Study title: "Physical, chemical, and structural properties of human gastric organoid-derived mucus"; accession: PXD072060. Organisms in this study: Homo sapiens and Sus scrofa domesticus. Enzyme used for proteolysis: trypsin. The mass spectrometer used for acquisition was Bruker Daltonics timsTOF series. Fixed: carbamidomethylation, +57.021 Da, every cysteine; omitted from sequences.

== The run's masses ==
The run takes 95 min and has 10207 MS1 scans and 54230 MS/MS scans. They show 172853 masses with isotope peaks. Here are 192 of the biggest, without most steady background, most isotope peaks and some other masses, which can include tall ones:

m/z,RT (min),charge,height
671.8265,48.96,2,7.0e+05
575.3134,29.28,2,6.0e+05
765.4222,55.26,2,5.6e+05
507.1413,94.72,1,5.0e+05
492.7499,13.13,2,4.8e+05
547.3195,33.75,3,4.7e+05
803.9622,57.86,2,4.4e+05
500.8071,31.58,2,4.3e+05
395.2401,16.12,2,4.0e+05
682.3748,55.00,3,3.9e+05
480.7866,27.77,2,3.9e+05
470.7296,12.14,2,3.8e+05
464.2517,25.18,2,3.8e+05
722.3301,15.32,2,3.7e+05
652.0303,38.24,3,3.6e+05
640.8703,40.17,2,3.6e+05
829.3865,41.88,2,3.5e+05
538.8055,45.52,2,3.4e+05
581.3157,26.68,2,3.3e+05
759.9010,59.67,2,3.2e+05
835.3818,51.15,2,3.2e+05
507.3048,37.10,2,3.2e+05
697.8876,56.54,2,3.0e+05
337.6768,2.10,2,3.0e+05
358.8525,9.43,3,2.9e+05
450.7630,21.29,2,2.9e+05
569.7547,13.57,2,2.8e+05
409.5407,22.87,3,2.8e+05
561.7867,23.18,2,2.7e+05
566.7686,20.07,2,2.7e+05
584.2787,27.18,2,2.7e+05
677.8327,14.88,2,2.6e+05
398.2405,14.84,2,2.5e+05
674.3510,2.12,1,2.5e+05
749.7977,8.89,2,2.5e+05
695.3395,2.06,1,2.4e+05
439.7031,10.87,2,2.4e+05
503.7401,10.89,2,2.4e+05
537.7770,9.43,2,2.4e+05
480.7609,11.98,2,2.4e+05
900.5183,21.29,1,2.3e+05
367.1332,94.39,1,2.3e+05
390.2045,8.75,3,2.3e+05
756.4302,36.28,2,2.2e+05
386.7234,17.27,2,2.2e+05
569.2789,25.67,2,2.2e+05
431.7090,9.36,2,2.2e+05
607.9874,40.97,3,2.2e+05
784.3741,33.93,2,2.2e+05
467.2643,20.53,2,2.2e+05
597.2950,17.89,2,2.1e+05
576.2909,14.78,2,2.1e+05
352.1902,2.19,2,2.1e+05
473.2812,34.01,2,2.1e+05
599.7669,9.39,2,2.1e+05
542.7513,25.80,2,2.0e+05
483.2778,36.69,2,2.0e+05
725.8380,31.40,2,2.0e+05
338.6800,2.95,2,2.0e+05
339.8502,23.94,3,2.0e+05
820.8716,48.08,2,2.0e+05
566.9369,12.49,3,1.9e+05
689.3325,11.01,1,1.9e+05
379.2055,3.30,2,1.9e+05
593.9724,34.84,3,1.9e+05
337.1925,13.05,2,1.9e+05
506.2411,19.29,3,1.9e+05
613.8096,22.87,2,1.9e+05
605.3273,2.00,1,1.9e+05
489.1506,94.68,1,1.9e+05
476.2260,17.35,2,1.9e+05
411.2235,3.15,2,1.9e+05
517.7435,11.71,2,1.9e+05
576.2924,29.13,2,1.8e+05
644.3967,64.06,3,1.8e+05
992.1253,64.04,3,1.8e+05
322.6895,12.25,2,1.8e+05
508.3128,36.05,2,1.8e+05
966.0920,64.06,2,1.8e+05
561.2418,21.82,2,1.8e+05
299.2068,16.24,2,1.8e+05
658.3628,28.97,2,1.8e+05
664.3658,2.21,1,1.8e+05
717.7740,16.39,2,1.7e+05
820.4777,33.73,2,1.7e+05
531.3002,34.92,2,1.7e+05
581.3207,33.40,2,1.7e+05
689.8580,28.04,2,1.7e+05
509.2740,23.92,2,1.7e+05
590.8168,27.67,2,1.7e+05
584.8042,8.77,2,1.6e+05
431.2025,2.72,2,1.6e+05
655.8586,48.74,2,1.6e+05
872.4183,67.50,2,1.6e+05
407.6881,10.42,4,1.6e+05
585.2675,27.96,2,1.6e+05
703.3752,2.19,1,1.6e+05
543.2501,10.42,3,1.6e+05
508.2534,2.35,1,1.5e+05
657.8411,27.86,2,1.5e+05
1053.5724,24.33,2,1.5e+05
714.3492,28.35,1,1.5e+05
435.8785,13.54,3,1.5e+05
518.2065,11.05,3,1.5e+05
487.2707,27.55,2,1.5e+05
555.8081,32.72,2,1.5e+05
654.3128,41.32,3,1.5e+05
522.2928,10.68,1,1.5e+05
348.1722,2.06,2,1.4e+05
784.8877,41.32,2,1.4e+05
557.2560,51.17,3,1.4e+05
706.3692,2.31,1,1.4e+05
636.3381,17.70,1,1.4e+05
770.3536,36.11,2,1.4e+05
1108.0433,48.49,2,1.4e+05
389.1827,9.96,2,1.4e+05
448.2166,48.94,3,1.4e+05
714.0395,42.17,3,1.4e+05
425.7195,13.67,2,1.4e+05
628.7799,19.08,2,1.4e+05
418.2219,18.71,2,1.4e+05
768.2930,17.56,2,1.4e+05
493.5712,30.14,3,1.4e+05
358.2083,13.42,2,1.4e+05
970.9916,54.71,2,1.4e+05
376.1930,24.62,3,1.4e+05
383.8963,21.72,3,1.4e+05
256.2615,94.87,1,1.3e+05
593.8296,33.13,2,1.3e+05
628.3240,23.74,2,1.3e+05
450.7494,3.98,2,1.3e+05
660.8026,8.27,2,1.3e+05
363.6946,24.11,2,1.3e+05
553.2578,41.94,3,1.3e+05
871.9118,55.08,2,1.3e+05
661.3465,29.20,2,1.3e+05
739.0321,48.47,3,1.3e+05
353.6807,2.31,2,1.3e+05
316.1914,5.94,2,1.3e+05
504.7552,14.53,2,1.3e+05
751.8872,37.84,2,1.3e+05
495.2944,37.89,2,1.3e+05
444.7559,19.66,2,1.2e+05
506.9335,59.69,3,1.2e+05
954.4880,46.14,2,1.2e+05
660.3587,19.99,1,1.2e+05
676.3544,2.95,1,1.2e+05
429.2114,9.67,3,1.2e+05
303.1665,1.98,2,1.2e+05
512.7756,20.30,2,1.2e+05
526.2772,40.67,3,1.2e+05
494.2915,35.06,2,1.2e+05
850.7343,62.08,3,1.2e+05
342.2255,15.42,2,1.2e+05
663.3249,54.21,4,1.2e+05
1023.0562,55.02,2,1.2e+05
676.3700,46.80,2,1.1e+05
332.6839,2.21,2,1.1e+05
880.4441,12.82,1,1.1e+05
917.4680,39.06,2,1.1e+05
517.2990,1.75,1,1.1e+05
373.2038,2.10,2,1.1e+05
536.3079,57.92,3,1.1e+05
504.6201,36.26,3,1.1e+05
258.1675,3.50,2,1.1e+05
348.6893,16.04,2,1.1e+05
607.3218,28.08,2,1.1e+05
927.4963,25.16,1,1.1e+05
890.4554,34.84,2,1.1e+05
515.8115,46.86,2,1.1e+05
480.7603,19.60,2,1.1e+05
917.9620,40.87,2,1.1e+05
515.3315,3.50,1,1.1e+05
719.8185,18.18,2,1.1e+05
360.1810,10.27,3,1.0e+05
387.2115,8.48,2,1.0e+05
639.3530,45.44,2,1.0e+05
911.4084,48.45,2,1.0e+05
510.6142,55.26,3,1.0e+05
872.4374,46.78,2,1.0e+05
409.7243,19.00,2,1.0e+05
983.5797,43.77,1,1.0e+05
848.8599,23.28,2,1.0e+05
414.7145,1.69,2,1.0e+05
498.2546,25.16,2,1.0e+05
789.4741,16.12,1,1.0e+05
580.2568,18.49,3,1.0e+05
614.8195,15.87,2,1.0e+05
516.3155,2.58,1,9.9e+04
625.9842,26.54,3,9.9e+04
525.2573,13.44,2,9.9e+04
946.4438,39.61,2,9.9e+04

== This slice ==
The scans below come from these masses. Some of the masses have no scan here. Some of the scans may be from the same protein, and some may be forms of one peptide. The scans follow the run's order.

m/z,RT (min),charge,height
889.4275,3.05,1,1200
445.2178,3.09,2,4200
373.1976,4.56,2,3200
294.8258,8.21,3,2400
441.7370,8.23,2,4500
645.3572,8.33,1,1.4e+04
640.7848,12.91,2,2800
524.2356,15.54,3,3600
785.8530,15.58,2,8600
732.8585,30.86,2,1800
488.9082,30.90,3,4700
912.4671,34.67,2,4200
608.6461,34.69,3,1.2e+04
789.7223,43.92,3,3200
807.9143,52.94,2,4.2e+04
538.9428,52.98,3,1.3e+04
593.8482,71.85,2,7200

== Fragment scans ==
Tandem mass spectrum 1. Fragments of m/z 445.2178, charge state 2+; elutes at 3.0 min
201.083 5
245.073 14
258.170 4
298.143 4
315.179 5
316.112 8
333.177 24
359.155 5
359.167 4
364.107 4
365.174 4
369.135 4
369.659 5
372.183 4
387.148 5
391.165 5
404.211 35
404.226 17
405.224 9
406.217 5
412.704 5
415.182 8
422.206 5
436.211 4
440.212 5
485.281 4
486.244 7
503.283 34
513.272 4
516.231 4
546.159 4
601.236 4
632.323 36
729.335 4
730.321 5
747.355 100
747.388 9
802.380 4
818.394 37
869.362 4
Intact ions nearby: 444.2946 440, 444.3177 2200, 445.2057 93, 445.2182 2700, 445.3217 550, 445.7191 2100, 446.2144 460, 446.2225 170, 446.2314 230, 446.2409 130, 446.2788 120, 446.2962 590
Annotated peaks: 333.177: y3; 404.211: y4; 503.283: y5; 632.323: y6; 747.355: y7; 818.394: y8; 387.148: b4; 485.281: y5-H2O; 729.335: y7-H2O; 730.321: y7-NH3; 365.174: y7-H2O²⁺; 369.135: b4-H2O; 359.155: a4; 436.211: prec-H2O²⁺; 316.112: ADE internal; 415.182: ADEV internal
Top hit: AADEVAEGK
Estimated confidence: 0.99
Alternative assignments: n/a
Protein: Fumarate hydratase, mitochondrial (FH, P07954)

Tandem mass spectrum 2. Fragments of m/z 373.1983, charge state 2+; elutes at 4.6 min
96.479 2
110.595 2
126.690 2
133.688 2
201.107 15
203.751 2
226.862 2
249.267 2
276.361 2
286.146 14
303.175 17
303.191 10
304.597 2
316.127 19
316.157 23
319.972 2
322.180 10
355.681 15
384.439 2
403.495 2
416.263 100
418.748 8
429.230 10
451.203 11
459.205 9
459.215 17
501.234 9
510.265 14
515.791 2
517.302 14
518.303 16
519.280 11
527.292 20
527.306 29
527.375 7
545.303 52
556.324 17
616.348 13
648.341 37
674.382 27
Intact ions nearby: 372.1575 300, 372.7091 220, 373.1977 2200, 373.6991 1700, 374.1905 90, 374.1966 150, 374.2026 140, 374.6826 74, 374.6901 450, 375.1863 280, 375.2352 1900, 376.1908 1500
Annotated peaks: 303.175: y3; 416.263: y4; 545.303: y5; 616.348: y6; 286.146: y3-NH3; 527.292: y5-H2O
Top hit: EAELGAR
Estimated confidence: 0.70
Alternative assignments: anything else (0.30)
Protein: Polyadenylate-binding protein 1 (PABPC1, P11940) (or a close relative), if the peptide is right

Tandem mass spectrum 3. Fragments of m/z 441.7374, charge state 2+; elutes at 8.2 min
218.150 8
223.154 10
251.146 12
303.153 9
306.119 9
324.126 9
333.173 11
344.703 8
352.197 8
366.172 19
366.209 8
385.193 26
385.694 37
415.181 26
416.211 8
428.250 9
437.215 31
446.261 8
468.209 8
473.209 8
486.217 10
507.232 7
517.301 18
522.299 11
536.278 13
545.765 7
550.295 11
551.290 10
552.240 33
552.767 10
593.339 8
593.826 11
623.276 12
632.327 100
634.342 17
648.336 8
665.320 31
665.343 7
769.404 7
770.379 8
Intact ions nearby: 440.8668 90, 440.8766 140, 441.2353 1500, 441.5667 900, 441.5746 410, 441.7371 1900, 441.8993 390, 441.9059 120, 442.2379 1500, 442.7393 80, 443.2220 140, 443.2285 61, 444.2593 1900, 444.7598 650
Annotated peaks: 218.150: y2; 333.173: y3; 446.261: y4; 517.301: y5; 632.327: y6; 385.193: y7²⁺; 251.146: b2; 366.172: b3; 437.215: b4; 550.295: b5; 665.320: b6; 428.250: y4-H2O; 223.154: a2; 522.299: a5; 324.126: HDA internal; 415.181: DALD internal
Top hit: LHDALDAK
Estimated confidence: 0.99
Alternative assignments: n/a
Protein: Fumarate hydratase, mitochondrial (FH, P07954)

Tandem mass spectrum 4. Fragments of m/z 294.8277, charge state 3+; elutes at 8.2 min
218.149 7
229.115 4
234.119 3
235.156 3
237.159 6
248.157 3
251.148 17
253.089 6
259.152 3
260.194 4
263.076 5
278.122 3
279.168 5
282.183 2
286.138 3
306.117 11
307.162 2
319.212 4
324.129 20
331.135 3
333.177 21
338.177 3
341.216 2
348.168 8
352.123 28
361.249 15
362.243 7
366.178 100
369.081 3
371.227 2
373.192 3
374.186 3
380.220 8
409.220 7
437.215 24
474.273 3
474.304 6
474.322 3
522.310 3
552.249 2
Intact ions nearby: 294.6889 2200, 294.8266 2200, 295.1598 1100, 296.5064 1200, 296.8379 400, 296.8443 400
The same neutral mass as scan 3, at another charge and at about the same time. Shared peaks include scan 3's b2, b3, b4, y2 and y3.
Annotated peaks: 218.149: y2; 333.177: y3; 259.152: y5²⁺; 251.148: b2; 366.178: b3; 437.215: b4; 348.168: b3-H2O; 338.177: a3; 409.220: a4; 324.129: HDA internal
Top hit: LHDALDAK
Estimated confidence: 0.90
Alternative assignments: n/a
Protein: Fumarate hydratase, mitochondrial (FH, P07954)

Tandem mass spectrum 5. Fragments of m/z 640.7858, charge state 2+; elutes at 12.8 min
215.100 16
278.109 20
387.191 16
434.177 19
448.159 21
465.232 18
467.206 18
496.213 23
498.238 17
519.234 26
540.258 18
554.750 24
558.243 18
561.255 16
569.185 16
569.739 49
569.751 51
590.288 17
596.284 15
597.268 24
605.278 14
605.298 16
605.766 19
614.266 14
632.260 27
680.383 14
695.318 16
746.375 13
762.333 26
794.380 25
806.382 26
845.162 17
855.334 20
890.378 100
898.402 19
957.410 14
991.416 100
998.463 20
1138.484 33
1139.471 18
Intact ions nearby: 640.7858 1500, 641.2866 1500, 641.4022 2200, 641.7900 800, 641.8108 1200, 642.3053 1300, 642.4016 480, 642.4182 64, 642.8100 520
Annotated peaks: nothing assigned
Top hit: unassigned

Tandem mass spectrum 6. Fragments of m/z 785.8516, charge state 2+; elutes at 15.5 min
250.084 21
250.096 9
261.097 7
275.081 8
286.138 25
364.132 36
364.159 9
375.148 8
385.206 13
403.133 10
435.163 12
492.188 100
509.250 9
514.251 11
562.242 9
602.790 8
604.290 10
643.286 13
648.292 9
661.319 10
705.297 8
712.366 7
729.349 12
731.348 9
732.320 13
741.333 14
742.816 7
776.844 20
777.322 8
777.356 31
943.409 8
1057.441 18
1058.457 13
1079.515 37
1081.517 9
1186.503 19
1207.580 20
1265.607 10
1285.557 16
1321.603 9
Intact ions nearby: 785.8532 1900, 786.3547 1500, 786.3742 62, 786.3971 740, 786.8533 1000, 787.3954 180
Annotated peaks: 250.084: y2; 364.132: y4; 435.163: y5; 492.188: y6; 705.297: y8; 943.409: y10; 1057.441: y11; 1186.503: y12; 1285.557: y13; 643.286: y13²⁺; 286.138: b3; 385.206: b4; 514.251: b5; 729.349: b7; 1079.515: b10; 1207.580: b12; 604.290: b12²⁺; 1321.603: b14; 661.319: b14²⁺; 741.333: b15²⁺; 732.320: b15-H2O²⁺; 776.844: prec-H2O²⁺; 777.322: prec-NH3²⁺; 275.081: GGC internal
Top hit: GEVVENTHNVGAGGCA
Estimated confidence: 0.99
Alternative assignments: n/a
Protein: Gastrokine-2 (GKN2, Q86XP6)

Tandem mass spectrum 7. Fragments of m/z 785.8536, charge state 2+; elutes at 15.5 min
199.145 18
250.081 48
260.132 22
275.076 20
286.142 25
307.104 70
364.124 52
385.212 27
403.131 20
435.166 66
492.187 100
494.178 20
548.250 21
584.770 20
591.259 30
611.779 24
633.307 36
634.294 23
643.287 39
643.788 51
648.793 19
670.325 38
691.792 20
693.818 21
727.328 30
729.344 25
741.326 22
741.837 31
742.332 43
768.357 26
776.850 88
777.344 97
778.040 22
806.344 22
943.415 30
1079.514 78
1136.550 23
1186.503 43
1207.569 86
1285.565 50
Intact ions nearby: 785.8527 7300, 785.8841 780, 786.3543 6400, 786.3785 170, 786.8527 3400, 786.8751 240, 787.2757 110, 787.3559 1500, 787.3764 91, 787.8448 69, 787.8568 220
The same precursor as scan 6 and at about the same time. Shared peaks include scan 6's y2, y4, y5, y6, y10, y12, y13 and y13²⁺.
Annotated peaks: 250.081: y2; 307.104: y3; 364.124: y4; 435.166: y5; 492.187: y6; 591.259: y7; 943.415: y10; 1186.503: y12; 1285.565: y13; 643.287: y13²⁺; 286.142: b3; 385.212: b4; 729.344: b7; 1079.514: b10; 1136.550: b11; 1207.569: b12; 741.326: b15²⁺; 776.850: prec-H2O²⁺; 777.344: prec-NH3²⁺; 199.145: VV internal; 643.788: y13²⁺ M+1
Top hit: GEVVENTHNVGAGGCA
Estimated confidence: 0.99
Alternative assignments: n/a
Protein: Gastrokine-2 (GKN2, Q86XP6)

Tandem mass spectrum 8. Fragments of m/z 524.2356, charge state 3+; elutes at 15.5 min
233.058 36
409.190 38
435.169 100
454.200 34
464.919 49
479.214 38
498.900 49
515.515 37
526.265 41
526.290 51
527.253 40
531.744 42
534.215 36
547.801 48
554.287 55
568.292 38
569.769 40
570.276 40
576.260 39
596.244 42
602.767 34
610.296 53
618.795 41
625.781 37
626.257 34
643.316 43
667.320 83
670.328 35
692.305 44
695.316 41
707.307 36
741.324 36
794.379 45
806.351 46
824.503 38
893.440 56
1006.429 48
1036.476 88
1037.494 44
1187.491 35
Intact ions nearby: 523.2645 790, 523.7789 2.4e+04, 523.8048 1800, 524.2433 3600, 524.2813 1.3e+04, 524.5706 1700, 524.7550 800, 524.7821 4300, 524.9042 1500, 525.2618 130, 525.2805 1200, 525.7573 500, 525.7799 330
Annotated peaks: 435.169: y5; 741.324: b15²⁺; 531.744: b10-NH3²⁺
Top hit: GEVVENTHNVGAGGCA
Estimated confidence: 0.60
Alternative assignments: anything else (0.40)
Protein: Gastrokine-2 (GKN2, Q86XP6), if the peptide is right

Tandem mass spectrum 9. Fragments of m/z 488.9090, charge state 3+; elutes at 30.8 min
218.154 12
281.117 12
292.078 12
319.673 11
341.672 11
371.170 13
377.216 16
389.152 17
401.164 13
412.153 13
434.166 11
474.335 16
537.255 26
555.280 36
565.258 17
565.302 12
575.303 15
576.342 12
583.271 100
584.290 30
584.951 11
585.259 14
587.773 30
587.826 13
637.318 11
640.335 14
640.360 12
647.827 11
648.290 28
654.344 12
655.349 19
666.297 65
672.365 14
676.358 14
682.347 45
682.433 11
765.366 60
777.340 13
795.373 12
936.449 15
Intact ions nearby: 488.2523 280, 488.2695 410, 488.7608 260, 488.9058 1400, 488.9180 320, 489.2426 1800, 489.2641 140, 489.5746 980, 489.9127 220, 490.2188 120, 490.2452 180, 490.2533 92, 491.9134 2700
Annotated peaks: 377.216: y3; 537.255: y4; 666.297: y5; 765.366: y6; 648.290: y5-H2O; 583.271: b5-H2O; 682.347: b6-H2O; 341.672: b6-H2O²⁺
Top hit: EDDKLVVECVMK
Estimated confidence: 0.90
Alternative assignments: n/a
Protein: Fatty acid-binding protein, adipocyte (FABP4, P15090)

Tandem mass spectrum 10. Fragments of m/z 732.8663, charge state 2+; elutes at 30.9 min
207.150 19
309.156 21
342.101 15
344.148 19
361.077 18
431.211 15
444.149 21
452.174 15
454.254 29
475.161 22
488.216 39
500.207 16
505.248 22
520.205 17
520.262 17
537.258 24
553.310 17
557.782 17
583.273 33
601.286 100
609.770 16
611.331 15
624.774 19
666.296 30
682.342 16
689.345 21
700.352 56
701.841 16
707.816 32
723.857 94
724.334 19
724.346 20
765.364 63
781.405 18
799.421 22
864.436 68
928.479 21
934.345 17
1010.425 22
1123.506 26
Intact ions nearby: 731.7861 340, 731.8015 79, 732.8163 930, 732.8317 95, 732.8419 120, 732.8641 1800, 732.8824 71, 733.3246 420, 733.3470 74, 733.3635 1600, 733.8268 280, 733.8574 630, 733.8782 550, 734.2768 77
Same neutral mass as scan 9, in a different charge state and at about the same time. The peaks in common include that scan's y4, y5 and y6.
Annotated peaks: 537.258: y4; 666.296: y5; 765.364: y6; 864.436: y7; 553.310: y9²⁺; 601.286: b5; 700.352: b6; 799.421: b7; 583.273: b5-H2O; 682.342: b6-H2O; 781.405: b7-H2O; 723.857: prec-H2O²⁺; 724.346: prec-NH3²⁺; 488.216: VVEC internal
Top hit: EDDKLVVECVMK
Estimated confidence: 0.90
Alternative assignments: n/a
Protein: Fatty acid-binding protein, adipocyte (FABP4, P15090)

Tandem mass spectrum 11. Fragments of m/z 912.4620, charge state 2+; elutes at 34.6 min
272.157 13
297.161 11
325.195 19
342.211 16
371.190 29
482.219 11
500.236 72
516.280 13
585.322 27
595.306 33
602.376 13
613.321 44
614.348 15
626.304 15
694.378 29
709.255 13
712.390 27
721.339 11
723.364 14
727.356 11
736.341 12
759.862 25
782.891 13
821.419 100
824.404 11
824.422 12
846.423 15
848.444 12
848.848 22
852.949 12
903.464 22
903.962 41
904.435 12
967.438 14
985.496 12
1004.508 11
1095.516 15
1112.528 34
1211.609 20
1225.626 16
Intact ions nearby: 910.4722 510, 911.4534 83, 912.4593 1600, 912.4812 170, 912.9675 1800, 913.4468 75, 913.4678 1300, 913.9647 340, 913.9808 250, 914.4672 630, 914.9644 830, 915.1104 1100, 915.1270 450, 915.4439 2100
Annotated peaks: 821.419: y7; 1112.528: y9; 1211.609: y10; 371.190: b3; 500.236: b4; 613.321: b5; 712.390: b6; 1095.516: y9-NH3; 782.891: y13-NH3²⁺; 595.306: b5-H2O; 694.378: b6-H2O; 985.496: b8-H2O; 585.322: a5; 903.464: prec-H2O²⁺; 903.962: prec-NH3²⁺
Top hit: ELQELVQYPVEHPDK
Estimated confidence: 0.90
Alternative assignments: n/a
Protein: Transitional endoplasmic reticulum ATPase (VCP, P55072)

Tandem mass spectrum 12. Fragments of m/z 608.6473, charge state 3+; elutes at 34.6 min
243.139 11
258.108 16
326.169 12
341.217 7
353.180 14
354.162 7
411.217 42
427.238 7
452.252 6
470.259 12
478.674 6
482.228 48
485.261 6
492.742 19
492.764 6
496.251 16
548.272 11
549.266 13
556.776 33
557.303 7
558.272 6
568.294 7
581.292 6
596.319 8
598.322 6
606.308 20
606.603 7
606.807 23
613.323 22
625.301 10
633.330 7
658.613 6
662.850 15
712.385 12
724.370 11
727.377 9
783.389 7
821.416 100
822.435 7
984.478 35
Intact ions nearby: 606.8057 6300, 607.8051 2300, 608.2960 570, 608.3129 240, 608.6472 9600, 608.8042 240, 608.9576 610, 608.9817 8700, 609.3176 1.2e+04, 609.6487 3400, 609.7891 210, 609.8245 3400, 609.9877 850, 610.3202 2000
The same neutral mass as scan 11, at another charge and at about the same time. The peaks in common include that scan's b5, b6 and y7.
Annotated peaks: 496.251: y4; 625.301: y5; 724.370: y6; 821.416: y7; 411.217: y7²⁺; 984.478: y8; 492.742: y8²⁺; 556.776: y9²⁺; 606.308: y10²⁺; 662.850: y11²⁺; 727.377: y12²⁺; 243.139: b2; 613.323: b5; 712.385: b6; 353.180: b3-H2O; 354.162: b3-NH3; 482.228: b4-H2O; 822.435: b7-H2O; 258.108: QE internal; 341.217: LVQ internal; 470.259: QELV internal; 606.807: y10²⁺ M+1
Top hit: ELQELVQYPVEHPDK
Estimated confidence: 0.99
Alternative assignments: n/a
Protein: Transitional endoplasmic reticulum ATPase (VCP, P55072)

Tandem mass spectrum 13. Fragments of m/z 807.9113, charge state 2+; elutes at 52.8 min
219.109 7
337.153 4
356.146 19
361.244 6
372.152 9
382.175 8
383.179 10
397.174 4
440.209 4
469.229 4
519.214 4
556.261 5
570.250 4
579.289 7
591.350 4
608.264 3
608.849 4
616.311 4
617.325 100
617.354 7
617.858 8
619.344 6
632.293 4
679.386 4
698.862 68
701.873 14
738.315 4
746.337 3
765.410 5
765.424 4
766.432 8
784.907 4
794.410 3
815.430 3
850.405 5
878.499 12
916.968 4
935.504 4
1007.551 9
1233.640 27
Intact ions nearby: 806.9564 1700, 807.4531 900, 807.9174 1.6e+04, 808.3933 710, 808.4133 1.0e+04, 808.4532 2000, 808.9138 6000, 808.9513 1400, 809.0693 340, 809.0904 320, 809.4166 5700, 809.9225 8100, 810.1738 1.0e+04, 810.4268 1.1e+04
Annotated peaks: 361.244: y3; 591.350: y5; 765.424: y7; 878.499: y8; 1007.551: y9; 1233.640: y11; 617.325: y11²⁺; 698.862: y12²⁺; 219.109: b2; 382.175: b3; 608.264: b5; 850.405: b7; 356.146: PEE internal; 469.229: PEEI internal; 556.261: PEEIS internal
Top hit: AFYPEEISSMVLTK
Estimated confidence: 0.99
Alternative assignments: n/a
Protein: Heat shock 70 kDa protein 1A (HSPA1A, P0DMV8) (or a close relative)

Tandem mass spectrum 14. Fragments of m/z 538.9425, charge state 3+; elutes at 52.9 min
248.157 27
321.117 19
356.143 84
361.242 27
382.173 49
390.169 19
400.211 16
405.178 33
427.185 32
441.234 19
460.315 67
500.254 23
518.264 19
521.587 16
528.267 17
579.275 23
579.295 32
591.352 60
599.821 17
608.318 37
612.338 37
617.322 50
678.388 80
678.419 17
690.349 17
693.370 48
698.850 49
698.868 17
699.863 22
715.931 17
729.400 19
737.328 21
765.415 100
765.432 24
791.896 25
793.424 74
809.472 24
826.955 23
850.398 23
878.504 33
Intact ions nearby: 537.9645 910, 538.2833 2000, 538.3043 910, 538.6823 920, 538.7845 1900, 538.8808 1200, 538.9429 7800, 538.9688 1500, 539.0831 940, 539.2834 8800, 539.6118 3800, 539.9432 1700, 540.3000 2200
The same neutral mass as scan 13, in a different charge state and at about the same time. The peaks in common include that scan's b3, b7, y3, y5, y7, y8, y11²⁺ and y12²⁺.
Annotated peaks: 248.157: y2; 361.242: y3; 460.315: y4; 591.352: y5; 678.388: y6; 765.415: y7; 878.504: y8; 617.322: y11²⁺; 698.850: y12²⁺; 382.173: b3; 737.328: b6; 850.398: b7; 608.318: y11-H2O²⁺; 690.349: y12-NH3²⁺; 356.143: PEE internal; 405.178: SSMV internal
Top hit: AFYPEEISSMVLTK
Estimated confidence: 0.99
Alternative assignments: n/a
Protein: Heat shock 70 kDa protein 1A (HSPA1A, P0DMV8) (or a close relative)

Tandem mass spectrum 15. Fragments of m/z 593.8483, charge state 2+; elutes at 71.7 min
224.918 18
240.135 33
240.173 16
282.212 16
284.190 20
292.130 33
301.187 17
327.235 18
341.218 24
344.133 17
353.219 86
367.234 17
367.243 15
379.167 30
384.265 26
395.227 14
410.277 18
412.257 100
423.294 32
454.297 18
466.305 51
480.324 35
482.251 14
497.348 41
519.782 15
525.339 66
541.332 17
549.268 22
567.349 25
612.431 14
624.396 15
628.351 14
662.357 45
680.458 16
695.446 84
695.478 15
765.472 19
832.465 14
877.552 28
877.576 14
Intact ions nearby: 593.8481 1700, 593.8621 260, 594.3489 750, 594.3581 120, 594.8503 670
Annotated peaks: 292.130: y2; 379.167: y3; 549.268: y5; 662.357: y6; 832.465: y8; 412.257: b5; 525.339: b6; 695.446: b8; 877.552: b10-H2O; 497.348: a6; 341.218: GLLG internal
Top hit: AGLLGILGISIC
Estimated confidence: 0.99
Alternative assignments: n/a
Protein: Gastrokine-2 (GKN2, Q86XP6)

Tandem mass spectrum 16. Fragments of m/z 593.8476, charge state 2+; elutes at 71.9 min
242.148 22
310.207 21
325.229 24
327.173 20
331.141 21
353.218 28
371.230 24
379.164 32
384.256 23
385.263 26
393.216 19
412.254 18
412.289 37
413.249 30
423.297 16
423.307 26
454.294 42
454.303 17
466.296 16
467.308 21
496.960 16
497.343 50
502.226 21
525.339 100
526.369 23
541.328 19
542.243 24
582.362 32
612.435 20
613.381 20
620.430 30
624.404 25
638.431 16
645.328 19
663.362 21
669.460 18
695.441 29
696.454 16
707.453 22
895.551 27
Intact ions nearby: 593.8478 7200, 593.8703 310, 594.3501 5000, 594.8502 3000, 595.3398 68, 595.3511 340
The same precursor as scan 15 and at about the same time. Shared peaks include that scan's b5, b6, b8 and y3.
Annotated peaks: 379.164: y3; 242.148: b3; 412.254: b5; 525.339: b6; 638.431: b7; 695.441: b8; 895.551: b10; 497.343: a6; 371.230: LGIS internal
Top hit: AGLLGILGISIC
Estimated confidence: 0.99
Alternative assignments: n/a
Protein: Gastrokine-2 (GKN2, Q86XP6)

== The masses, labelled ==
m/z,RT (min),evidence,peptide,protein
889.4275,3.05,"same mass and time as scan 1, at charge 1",AADEVAEGK,FH
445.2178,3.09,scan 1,AADEVAEGK,FH
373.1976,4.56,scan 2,EAELGAR (uncertain),"PABPC1 (or a close relative), if the peptide is right"
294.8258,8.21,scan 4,LHDALDAK,FH
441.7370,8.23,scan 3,LHDALDAK,FH
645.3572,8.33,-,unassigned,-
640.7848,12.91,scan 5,unassigned,-
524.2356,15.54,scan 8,GEVVENTHNVGAGGCA (uncertain),"GKN2, if the peptide is right"
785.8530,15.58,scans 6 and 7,GEVVENTHNVGAGGCA,GKN2
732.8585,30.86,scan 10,EDDKLVVECVMK,FABP4
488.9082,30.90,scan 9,EDDKLVVECVMK,FABP4
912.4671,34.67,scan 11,ELQELVQYPVEHPDK,VCP
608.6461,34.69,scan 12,ELQELVQYPVEHPDK,VCP
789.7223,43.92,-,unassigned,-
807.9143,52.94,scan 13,AFYPEEISSMVLTK,HSPA1A (or a close relative)
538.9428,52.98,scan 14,AFYPEEISSMVLTK,HSPA1A (or a close relative)
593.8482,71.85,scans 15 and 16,AGLLGILGISIC,GKN2

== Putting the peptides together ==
- Scans 1, 3 and 4: 2 peptides of Fumarate hydratase, mitochondrial (FH, P07954). These scans cover residues 123-131 and 214-221 of its 510 residues.
- Scans 6, 7, 15 and 16: 2 peptides of Gastrokine-2 (GKN2, Q86XP6). These scans cover residues 151-166 and 168-179 of its 184 residues. Scan 8 may belong here too.